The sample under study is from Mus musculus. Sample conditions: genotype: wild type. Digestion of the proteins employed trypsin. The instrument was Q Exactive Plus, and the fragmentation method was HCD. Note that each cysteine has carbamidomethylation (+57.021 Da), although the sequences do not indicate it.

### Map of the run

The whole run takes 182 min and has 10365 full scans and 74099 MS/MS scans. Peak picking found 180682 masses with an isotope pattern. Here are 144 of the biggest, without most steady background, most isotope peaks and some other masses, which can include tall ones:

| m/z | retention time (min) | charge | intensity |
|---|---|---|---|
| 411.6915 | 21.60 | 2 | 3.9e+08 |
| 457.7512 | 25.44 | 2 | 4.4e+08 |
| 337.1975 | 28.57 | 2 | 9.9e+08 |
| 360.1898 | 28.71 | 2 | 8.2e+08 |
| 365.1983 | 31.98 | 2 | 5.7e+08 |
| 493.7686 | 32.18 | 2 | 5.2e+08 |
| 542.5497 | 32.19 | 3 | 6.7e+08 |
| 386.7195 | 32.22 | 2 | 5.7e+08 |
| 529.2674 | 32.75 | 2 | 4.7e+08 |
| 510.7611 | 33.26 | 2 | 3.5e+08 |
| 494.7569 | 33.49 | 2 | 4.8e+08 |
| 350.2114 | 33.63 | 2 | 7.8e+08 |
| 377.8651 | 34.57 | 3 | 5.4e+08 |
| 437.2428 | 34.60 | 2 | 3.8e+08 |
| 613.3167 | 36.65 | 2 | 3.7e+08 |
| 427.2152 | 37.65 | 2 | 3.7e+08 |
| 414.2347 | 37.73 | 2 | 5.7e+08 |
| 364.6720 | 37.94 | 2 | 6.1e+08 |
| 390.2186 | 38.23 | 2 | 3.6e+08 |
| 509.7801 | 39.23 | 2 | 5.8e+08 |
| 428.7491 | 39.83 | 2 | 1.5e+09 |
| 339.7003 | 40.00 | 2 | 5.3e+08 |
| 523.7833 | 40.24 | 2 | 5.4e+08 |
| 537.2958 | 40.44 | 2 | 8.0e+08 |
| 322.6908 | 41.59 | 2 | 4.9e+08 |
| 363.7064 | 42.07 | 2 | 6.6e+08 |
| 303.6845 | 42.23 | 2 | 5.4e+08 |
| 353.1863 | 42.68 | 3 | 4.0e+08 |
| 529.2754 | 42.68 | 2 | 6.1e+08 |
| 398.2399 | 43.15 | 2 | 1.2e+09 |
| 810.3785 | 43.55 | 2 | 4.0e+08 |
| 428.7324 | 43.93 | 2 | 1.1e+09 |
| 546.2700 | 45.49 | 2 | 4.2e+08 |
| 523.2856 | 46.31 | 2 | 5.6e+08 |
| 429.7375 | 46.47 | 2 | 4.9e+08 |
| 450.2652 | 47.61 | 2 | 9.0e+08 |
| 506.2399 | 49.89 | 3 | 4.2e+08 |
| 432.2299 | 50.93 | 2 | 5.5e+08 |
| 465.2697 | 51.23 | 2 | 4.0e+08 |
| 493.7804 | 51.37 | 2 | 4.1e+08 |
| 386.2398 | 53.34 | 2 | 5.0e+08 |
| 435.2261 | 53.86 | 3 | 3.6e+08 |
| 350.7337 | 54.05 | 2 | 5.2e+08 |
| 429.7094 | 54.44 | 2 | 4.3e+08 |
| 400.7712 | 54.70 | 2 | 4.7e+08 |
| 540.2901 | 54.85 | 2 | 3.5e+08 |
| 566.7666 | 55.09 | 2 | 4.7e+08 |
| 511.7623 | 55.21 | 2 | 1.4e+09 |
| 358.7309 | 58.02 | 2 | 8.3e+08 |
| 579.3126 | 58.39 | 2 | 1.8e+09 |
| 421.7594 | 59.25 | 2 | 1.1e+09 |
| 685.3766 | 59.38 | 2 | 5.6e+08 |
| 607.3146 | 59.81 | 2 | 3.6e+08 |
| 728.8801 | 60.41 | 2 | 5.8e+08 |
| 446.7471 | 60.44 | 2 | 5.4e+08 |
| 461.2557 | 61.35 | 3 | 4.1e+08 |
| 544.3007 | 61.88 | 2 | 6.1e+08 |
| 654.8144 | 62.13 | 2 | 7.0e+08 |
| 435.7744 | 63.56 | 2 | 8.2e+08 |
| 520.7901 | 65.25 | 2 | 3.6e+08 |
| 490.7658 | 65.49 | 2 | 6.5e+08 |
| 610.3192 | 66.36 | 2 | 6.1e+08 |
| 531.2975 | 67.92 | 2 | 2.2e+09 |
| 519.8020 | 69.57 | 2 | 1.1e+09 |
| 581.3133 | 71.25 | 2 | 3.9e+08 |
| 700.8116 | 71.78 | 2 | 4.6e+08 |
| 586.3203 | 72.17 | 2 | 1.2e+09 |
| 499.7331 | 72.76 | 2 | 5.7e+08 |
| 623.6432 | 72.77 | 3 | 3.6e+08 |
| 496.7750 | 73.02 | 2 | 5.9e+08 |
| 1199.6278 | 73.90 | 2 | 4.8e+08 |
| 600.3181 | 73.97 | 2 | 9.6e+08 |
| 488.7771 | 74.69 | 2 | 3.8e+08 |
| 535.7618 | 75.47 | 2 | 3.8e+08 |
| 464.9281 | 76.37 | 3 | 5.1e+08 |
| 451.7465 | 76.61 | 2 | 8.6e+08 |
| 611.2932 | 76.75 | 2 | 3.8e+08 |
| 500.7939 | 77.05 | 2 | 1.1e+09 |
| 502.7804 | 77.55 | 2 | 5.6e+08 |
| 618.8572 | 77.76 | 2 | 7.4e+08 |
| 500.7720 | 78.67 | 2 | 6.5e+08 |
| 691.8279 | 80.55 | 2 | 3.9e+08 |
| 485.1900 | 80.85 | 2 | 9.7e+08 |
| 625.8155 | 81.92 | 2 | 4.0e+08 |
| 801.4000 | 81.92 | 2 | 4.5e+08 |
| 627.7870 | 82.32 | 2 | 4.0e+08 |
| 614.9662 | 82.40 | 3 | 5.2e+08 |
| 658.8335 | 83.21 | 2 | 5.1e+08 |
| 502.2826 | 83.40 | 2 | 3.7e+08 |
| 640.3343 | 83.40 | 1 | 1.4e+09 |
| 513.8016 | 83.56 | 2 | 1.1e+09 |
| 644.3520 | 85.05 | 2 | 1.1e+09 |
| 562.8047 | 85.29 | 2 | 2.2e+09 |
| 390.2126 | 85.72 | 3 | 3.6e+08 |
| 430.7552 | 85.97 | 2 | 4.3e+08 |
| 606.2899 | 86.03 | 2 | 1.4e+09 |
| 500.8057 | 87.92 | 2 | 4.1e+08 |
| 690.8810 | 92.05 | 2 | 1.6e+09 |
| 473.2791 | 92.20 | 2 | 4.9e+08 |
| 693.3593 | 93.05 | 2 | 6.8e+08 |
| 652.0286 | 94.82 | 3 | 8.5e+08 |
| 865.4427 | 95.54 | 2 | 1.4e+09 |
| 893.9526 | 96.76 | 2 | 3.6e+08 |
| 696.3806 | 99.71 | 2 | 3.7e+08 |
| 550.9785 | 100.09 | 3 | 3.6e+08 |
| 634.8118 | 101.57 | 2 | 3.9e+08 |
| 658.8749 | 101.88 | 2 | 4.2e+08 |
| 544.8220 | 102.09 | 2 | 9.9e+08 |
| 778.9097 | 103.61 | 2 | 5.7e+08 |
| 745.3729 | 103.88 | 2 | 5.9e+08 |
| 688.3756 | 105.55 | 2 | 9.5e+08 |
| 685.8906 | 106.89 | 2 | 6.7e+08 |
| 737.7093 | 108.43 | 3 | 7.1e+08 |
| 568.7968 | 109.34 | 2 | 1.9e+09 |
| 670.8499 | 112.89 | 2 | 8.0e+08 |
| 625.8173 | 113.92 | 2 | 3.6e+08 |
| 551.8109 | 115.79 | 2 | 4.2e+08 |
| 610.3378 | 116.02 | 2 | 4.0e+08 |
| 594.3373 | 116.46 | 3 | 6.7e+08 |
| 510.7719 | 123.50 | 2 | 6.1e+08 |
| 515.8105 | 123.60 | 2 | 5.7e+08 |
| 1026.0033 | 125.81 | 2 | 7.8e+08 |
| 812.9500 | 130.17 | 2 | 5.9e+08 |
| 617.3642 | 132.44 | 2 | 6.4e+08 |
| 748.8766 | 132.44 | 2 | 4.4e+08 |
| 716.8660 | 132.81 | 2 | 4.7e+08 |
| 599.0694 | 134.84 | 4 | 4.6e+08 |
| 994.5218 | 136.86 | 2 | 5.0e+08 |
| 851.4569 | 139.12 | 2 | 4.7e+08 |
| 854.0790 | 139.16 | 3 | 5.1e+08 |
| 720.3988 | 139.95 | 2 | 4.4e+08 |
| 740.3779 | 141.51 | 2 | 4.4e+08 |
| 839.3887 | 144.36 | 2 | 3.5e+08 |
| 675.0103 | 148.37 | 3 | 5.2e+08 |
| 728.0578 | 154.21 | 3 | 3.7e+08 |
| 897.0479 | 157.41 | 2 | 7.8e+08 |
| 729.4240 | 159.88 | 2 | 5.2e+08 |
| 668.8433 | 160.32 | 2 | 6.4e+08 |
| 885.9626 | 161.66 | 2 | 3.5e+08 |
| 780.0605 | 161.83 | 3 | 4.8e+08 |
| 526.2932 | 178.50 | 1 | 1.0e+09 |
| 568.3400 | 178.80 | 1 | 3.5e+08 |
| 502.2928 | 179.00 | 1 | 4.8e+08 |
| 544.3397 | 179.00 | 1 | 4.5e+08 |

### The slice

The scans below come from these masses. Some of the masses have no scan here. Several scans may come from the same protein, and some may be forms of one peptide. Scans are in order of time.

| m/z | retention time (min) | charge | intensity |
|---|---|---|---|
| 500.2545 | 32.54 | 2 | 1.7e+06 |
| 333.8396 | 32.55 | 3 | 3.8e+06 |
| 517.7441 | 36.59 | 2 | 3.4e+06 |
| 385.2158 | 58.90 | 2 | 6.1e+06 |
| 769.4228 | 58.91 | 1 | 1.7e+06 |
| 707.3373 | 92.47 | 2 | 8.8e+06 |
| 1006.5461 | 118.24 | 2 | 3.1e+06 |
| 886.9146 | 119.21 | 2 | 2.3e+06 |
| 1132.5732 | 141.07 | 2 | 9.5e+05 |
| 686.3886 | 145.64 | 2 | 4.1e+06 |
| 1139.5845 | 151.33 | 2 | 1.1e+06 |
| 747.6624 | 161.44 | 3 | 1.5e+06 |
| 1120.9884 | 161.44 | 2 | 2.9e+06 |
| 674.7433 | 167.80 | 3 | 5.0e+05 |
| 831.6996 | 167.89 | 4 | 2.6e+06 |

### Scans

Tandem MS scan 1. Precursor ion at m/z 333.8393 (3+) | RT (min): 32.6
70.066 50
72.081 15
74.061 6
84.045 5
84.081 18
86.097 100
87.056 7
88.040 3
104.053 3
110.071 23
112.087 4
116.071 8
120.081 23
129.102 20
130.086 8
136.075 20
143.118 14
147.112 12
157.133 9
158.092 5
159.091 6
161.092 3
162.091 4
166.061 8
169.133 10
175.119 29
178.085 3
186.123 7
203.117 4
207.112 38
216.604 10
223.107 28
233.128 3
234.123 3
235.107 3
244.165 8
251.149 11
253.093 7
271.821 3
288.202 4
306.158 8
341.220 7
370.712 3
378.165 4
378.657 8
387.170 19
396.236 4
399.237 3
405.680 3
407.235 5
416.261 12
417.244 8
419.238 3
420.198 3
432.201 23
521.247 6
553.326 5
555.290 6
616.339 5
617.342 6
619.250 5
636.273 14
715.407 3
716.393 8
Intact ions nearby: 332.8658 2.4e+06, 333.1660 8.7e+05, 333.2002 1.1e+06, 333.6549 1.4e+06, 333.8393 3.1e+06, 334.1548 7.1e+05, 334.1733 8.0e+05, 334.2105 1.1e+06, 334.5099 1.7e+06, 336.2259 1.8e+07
Top hit: LIHDTNMR (99%)
Protein: Synaptic vesicle glycoprotein 2C (Sv2c, Q69ZS6)
Peak labels: 74.06 T immonium; 86.10 L/I immonium; 87.06 N immonium; 88.04 D immonium; 104.05 M immonium; 110.07 H immonium; 112.09 R-NH3 immonium; 158.09 y1-NH3; 175.12 y1; 306.16 y2; 378.17 y6-H2O++; 378.66 y6-NH3++; 387.17 y6++; 420.20 y3; 521.25 y4; 619.25 y5-NH3; 636.27 y5

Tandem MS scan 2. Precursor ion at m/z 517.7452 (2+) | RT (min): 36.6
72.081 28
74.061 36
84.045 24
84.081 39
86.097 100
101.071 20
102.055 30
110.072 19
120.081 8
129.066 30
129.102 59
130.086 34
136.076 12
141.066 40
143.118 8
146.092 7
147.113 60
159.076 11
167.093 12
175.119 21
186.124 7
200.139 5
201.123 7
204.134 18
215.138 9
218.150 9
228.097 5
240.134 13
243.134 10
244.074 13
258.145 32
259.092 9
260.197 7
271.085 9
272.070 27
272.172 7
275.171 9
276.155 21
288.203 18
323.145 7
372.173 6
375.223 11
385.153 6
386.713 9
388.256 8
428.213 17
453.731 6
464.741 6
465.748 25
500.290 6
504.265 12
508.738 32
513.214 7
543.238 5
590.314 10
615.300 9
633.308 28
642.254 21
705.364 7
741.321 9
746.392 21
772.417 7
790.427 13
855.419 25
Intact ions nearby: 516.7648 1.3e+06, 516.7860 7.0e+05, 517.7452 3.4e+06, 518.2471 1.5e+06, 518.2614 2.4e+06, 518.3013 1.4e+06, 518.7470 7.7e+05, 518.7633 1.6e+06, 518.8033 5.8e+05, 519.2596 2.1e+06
Top hit: QCIEEVEK (99%)
Protein: Active breakpoint cluster region-related protein (Abr, Q5SSL4)
Peak labels: 72.08 V immonium; 84.05 E-H2O immonium; 84.08 K-NH3 immonium; 86.10 L/I immonium; 101.07 a1; 102.06 E immonium; 129.10 y1-H2O; 130.09 y1-NH3; 147.11 y1; 215.14 internal IE-CO; 243.13 internal IE; 258.15 y2-H2O; 259.09 internal EE; 271.09 b2-H2O; 272.07 b2-NH3; 276.16 y2; 372.17 internal IEE; 375.22 y3; 385.15 b3-NH3; 504.27 y4; 508.74 prec-H2O++; 513.21 b4-H2O; 615.30 y5-H2O; 633.31 y5; 642.25 b5-H2O; 741.32 b6-H2O; 746.39 y6

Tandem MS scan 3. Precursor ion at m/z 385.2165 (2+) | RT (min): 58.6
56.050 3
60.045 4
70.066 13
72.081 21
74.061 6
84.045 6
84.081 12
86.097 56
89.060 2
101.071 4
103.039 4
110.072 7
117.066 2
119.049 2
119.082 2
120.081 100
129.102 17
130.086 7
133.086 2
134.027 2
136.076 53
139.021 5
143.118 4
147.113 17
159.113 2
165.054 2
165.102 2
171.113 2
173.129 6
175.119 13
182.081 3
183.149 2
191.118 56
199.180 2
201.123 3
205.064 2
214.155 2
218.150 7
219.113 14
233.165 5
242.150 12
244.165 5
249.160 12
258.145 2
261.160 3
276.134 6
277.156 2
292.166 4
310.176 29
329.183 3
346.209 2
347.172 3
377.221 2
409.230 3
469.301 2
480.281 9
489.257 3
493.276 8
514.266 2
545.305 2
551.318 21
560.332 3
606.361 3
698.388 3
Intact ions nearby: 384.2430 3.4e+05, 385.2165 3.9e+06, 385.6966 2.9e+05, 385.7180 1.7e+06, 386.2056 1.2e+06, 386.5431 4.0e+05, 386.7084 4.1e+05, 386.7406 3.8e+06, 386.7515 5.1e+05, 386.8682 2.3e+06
Top hit: AFAGIYK (99%)
Protein: Transketolase (Tkt, P40142)
Peak labels: 84.08 K-NH3 immonium; 86.10 L/I immonium; 120.08 F immonium; 129.10 y1-H2O; 130.09 y1-NH3; 136.08 Y immonium; 143.12 internal GI-CO; 147.11 y1; 171.11 internal GI; 191.12 a2; 219.11 b2; 242.15 internal AGI; 249.16 internal IY-CO; 276.13 internal FAG; 277.16 internal IY; 292.17 y2-H2O; 310.18 y2; 347.17 b4; 480.28 y4; 551.32 y5; 698.39 y6

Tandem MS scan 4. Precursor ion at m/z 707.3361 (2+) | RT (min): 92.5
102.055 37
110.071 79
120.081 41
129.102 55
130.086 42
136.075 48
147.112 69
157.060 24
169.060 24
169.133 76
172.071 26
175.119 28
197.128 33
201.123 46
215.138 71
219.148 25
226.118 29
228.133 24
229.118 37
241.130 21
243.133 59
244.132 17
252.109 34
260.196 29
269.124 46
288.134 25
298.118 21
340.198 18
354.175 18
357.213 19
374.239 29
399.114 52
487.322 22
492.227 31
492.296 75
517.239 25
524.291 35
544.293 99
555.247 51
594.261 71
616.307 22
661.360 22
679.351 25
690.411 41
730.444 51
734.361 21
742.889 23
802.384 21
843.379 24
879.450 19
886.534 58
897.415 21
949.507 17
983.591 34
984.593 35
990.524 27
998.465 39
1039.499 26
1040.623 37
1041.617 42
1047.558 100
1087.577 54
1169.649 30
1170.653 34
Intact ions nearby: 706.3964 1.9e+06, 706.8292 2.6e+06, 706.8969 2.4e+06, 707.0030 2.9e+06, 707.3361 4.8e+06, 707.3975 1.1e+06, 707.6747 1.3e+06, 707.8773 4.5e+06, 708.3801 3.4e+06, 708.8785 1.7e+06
Top hit: EWVTYEISEEK isolated at M+1 (90%)
Protein: Thiosulfate sulfurtransferase/rhodanese-like domain-containing protein 3 (Tstd3, Q9D0B5)
Peak labels: 102.06 a1; 129.10 y1-H2O; 130.09 y1-NH3; 136.08 Y immonium; 147.11 y1; 288.13 a2; 298.12 b2-H2O; 492.23 y4; 734.36 y6; 897.42 y7; 998.47 y8

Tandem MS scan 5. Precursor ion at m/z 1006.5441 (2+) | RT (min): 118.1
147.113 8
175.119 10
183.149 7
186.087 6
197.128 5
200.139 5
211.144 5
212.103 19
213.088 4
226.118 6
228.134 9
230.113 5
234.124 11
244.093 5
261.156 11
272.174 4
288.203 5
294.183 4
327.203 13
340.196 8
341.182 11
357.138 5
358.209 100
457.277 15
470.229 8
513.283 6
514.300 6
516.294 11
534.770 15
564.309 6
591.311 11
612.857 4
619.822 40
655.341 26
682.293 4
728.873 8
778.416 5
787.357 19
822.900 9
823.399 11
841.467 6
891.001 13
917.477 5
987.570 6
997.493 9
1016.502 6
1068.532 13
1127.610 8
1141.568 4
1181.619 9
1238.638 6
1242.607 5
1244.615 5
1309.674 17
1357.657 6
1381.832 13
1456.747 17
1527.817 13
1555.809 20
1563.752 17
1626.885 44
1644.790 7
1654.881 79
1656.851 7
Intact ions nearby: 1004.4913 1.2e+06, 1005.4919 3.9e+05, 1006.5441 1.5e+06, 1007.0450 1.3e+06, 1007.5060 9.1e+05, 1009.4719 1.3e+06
Top hit: RSPESTEPLALGAFVVPNK (99%)
Protein: Nuclease EXOG, mitochondrial (Exog, Q8C163)
Peak labels: 147.11 y1; 183.15 internal PL-CO; 197.13 internal VP; 211.14 internal PL; 212.10 internal PN; 261.16 y2; 340.20 y3-H2O; 341.18 y3-NH3; 358.21 y3; 457.28 y4; 534.77 b10++; 591.31 b11++; 619.82 b12++; 655.34 b13++; 728.87 b14++; 778.42 b15++; 787.36 b7; 997.49 b9; 1068.53 b10; 1181.62 b11; 1238.64 b12; 1309.67 b13; 1456.75 b14; 1527.82 a15; 1555.81 b15; 1626.89 a16; 1654.88 b16

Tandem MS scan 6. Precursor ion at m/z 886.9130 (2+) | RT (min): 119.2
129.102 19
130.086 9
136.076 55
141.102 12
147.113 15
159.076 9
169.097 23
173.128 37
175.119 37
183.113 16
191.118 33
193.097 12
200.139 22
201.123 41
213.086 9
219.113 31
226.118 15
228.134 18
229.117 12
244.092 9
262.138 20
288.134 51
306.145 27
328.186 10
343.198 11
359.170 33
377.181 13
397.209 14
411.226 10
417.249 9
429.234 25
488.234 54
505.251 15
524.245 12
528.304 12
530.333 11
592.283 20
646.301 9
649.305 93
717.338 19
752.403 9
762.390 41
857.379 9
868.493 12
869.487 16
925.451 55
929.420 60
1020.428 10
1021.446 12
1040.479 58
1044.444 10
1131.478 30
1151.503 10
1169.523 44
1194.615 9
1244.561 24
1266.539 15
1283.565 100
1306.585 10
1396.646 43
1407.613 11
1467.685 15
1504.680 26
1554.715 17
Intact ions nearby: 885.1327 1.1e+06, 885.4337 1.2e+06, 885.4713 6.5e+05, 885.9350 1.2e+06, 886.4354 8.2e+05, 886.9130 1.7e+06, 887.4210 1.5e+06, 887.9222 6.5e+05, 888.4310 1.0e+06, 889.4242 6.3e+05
Top hit: AFSALNEDYIGSGWSR (99%)
Protein: Nuclease EXOG, mitochondrial (Exog, Q8C163)
Peak labels: 136.08 Y immonium; 159.08 internal SA; 175.12 y1; 191.12 a2; 200.14 internal LN-CO; 219.11 b2; 228.13 internal LN; 244.09 internal NE; 288.13 b3-H2O; 306.15 b3; 359.17 b4-H2O; 377.18 b4; 505.25 y4; 592.28 y5; 649.31 y6; 762.39 y7; 925.45 y8; 1040.48 y9; 1151.50 y10-H2O; 1169.52 y10; 1266.54 y11-NH3; 1283.57 y11; 1396.65 y12; 1467.69 y13; 1554.72 y14

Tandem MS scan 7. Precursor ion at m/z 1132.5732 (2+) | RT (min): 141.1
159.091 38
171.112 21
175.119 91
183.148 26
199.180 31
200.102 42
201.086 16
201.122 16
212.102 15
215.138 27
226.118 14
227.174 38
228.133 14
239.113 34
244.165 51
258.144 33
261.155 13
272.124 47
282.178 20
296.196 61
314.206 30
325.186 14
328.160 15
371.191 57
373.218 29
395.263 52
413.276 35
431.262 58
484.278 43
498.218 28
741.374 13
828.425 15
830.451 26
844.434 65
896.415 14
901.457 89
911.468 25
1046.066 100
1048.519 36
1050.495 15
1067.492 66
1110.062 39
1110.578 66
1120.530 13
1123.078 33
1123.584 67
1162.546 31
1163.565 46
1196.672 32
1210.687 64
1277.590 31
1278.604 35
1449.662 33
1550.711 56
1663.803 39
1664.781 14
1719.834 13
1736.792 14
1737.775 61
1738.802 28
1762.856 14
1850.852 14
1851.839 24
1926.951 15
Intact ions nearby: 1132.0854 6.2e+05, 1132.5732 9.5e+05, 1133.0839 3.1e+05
Top hit: ILSVIGECLDNFGPGCVGVQK isolated at M+2 (98%)
Protein: Poly(A) RNA polymerase, mitochondrial (Mtpap, Q9D0D3)
Peak labels: 199.18 a2; 212.10 internal GPG; 227.17 b2; 258.14 y2-NH3; 296.20 b3-H2O; 314.21 b3; 395.26 b4-H2O; 413.28 b4; 431.26 y4; 844.43 y8; 901.46 y9; 1048.52 y10; 1162.55 y11; 1277.59 y12; 1278.60 y12 isotope; 1550.71 y14; 1736.79 y16

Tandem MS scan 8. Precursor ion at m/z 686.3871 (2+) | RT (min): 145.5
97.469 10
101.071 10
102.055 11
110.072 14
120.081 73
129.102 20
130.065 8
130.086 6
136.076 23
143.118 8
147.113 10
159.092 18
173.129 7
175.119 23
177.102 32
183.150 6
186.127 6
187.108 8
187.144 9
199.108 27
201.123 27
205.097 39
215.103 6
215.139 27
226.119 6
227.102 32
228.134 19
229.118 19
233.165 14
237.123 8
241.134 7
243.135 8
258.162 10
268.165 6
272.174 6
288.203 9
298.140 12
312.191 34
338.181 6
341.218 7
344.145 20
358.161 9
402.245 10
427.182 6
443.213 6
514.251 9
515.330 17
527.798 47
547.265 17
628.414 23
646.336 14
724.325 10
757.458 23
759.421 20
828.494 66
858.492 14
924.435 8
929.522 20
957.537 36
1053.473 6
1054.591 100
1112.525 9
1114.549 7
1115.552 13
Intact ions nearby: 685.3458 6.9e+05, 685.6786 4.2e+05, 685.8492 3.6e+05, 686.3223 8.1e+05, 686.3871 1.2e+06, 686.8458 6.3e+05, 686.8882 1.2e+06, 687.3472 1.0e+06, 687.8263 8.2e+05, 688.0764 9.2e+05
Top hit: GFLPEAELLNLR (99%)
Protein: Transketolase (Tkt, P40142)
Peak labels: 102.06 E immonium; 120.08 F immonium; 175.12 y1; 177.10 a2; 199.11 internal PE-CO; 205.10 b2; 215.14 internal EL-CO; 227.10 internal PE; 228.13 internal LN; 243.14 internal EL; 288.20 y2; 298.14 internal PEA; 341.22 internal LLN; 402.25 y3; 427.18 internal PEAE; 443.21 internal EAEL; 515.33 y4; 527.80 y9++; 628.41 y5; 757.46 y6; 828.49 y7; 957.54 y8; 1054.59 y9

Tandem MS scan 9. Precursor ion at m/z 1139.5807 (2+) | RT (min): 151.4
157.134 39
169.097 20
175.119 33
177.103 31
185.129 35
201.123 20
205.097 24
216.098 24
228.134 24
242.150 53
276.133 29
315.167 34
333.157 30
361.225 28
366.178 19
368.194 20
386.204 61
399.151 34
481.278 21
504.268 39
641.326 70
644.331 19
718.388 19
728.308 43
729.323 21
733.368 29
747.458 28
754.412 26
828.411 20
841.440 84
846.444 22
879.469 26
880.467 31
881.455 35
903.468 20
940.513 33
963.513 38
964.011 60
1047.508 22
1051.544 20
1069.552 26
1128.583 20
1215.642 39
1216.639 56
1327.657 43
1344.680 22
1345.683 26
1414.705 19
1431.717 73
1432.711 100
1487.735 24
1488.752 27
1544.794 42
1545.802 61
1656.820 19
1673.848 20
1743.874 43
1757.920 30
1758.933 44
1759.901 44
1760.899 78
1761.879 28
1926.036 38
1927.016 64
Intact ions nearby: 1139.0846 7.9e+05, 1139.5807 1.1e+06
Top hit: AIGFQSQLSEFQVSLHDLEK isolated at M+2 (40%); AIGFQSQ(deam)LSEFQVSLHDLEK isolated at M+1 (40%); AIGFQ(deam)SQLSEFQVSLHDLEK isolated at M+1 (15%)
Protein: Nuclease EXOG, mitochondrial (Exog, Q8C163)
Peak labels, assuming the first: 157.13 a2; 185.13 b2; 242.15 b3; 315.17 internal QVS; 333.16 internal GFQ; 366.18 internal LHD; 504.27 y4; 641.33 y5; 754.41 y6; 841.44 y7; 940.51 y8; 1051.54 y9-NH3; 1215.64 y10; 1216.64 y10 isotope; 1327.66 y11-NH3; 1344.68 y11; 1345.68 y11 isotope; 1431.72 y12; 1432.71 y12 isotope; 1544.79 y13; 1545.80 y13 isotope; 1759.90 y15; 1760.90 y15 isotope

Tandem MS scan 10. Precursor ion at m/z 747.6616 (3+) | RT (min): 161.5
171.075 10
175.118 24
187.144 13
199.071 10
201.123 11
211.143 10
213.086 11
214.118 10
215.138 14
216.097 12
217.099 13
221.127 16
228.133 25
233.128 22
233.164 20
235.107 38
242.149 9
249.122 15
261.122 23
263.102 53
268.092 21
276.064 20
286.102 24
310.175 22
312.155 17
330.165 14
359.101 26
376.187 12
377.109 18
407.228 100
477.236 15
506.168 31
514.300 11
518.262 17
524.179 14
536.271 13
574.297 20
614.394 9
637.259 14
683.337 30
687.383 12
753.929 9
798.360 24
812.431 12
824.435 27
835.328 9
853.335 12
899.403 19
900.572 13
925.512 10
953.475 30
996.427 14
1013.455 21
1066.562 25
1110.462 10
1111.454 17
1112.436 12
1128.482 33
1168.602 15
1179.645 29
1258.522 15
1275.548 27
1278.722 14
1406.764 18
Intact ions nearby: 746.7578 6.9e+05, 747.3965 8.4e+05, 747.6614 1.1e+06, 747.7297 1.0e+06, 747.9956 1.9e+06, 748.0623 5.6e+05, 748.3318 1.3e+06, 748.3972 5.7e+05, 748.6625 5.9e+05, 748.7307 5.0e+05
Top hit: N(deam)CTFIDTLFDNTDFEPYK (99%)
Protein: Synaptic vesicle glycoprotein 2C (Sv2c, Q69ZS6)
Peak labels: 187.14 internal TL-CO; 215.14 internal TL; 216.10 internal NT; 221.13 internal TF-CO; 233.13 internal PY-CO; 235.11 internal FD-CO; 249.12 internal TF; 261.12 internal PY; 263.10 internal FD; 276.06 b2; 310.18 y2; 312.16 internal IDT-H2O; 330.17 internal IDT; 359.10 b3-H2O; 376.19 internal FID; 377.11 b3; 407.23 y3; 477.24 internal TFID; 506.17 b4-H2O; 518.26 y4-H2O; 524.18 b4; 536.27 y4; 637.26 b5; 683.34 y5; 798.36 y6; 835.33 b7-H2O; 853.34 b7; 899.40 y7; 996.43 y8-NH3; 1013.46 y8; 1110.46 y9-H2O; 1111.45 y9-NH3; 1128.48 y9; 1258.52 y10-NH3; 1275.55 y10

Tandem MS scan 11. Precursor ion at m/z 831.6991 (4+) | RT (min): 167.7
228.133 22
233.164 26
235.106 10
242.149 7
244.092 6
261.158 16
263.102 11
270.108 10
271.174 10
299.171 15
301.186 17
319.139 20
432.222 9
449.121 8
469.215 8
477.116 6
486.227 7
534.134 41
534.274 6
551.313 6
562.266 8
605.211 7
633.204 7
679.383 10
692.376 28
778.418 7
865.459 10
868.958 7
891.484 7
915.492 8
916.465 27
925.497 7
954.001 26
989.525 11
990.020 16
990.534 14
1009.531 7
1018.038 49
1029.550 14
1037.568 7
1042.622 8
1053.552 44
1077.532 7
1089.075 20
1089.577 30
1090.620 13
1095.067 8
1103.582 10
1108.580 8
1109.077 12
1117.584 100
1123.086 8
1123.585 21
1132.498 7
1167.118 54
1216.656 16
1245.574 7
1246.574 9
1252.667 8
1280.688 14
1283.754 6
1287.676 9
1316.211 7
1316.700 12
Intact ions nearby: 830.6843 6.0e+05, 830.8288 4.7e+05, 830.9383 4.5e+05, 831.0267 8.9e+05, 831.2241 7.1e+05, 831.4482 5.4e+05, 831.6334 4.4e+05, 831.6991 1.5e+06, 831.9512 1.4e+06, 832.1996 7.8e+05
Top hit: FLNGFLAGAVVGAAGAGLTALQFFRRPDAESAK isolated at M+1 (99%)
Protein: Nuclease EXOG, mitochondrial (Exog, Q8C163)
Peak labels: 228.13 internal LN; 233.16 a2; 242.15 internal LQ; 261.16 b2; 299.17 internal AGAV; 319.14 internal NGF; 432.22 b4; 562.27 b5-NH3; 692.38 b6; 778.42 y23+++; 868.96 y15++; 891.48 b9; 915.49 y28+++; 925.50 y16++; 954.00 y17++; 989.53 y18++; 990.02 y18++ isotope; 990.53 b10; 1009.53 y19-NH3++; 1018.04 y19++; 1029.55 y9; 1053.55 y20++; 1089.08 y21++; 1089.58 y21++ isotope; 1108.58 y22-H2O++; 1109.08 y22-NH3++; 1117.58 y22++; 1167.12 y23++; 1216.66 y24++; 1280.69 y26++; 1316.21 y27++

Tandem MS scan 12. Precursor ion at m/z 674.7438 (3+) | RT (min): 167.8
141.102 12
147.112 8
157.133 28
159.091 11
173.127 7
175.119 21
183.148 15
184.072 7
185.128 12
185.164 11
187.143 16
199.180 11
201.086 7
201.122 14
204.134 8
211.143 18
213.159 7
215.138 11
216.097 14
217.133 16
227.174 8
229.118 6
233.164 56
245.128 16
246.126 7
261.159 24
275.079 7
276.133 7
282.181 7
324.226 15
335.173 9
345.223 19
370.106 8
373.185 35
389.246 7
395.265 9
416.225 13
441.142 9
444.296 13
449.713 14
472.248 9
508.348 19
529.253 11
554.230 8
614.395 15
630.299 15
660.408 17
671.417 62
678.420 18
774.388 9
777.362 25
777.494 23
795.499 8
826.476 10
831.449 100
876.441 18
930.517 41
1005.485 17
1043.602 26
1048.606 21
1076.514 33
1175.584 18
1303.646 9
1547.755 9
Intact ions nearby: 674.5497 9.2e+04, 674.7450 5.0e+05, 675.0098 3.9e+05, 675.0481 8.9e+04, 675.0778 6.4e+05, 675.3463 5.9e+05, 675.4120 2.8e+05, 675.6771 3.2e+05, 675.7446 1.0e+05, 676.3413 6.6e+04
Top hit: AIPILLASTVLVCGGLVGLR (99%)
Protein: Synaptic vesicle glycoprotein 2C (Sv2c, Q69ZS6)
Peak labels: 157.13 a2; 175.12 y1; 185.13 b2; 275.08 internal CGG; 282.18 b3; 324.23 internal IPI; 345.22 y3; 395.27 b4; 416.23 y8++; 444.30 y4; 508.35 b5; 614.40 y6; 671.42 y7; 831.45 y8; 930.52 y9; 1043.60 y10
Probably co-isolated: FLSQPFQVAEVFTGHMGK, 3+, precursor 675.01. Ions: 147.11 y1; 204.13 y2; 261.16 b2; 335.17 y3; 529.25 y5; 630.30 y6; 876.44 y8; 1005.49 y9; 1076.51 y10; 1175.58 y11; 1303.65 y12; 1547.76 y14

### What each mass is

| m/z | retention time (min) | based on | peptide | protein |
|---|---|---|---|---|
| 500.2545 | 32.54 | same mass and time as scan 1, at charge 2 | LIHDTNMR | Sv2c |
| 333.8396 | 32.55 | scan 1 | LIHDTNMR | Sv2c |
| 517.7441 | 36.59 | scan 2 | QCIEEVEK | Abr |
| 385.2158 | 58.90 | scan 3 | AFAGIYK | Tkt |
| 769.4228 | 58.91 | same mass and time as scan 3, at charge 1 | AFAGIYK | Tkt |
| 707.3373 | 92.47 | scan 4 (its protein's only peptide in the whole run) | EWVTYEISEEK isolated at M+1 | Tstd3 (rests on one peptide) |
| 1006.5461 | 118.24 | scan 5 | RSPESTEPLALGAFVVPNK | Exog |
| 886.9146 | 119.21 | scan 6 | AFSALNEDYIGSGWSR | Exog |
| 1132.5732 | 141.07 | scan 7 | ILSVIGECLDNFGPGCVGVQK isolated at M+2 | Mtpap |
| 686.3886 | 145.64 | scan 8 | GFLPEAELLNLR | Tkt |
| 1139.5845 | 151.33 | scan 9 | AIGFQSQLSEFQVSLHDLEK isolated at M+2 (uncertain) | Exog |
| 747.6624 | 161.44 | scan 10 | N(deam)CTFIDTLFDNTDFEPYK | Sv2c |
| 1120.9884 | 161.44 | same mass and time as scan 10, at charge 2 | N(deam)CTFIDTLFDNTDFEPYK | Sv2c |
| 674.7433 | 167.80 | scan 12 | AIPILLASTVLVCGGLVGLR | Sv2c |
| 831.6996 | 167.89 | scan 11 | FLNGFLAGAVVGAAGAGLTALQFFRRPDAESAK isolated at M+1 | Exog |

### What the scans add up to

- Scans 1, 10 and 12: 3 peptides of Synaptic vesicle glycoprotein 2C (Sv2c, Q69ZS6). These scans cover residues 362-369, 534-551 and 698-717 of its 727 residues.
- Scans 3 and 8: 2 peptides of Transketolase (Tkt, P40142). These scans cover residues 90-101 and 168-174 of its 623 residues.
- Scans 5, 6, 9 and 11: 4 peptides of Nuclease EXOG, mitochondrial (Exog, Q8C163). These scans cover residues 16-48, 123-138 and 236-274 of its 368 residues.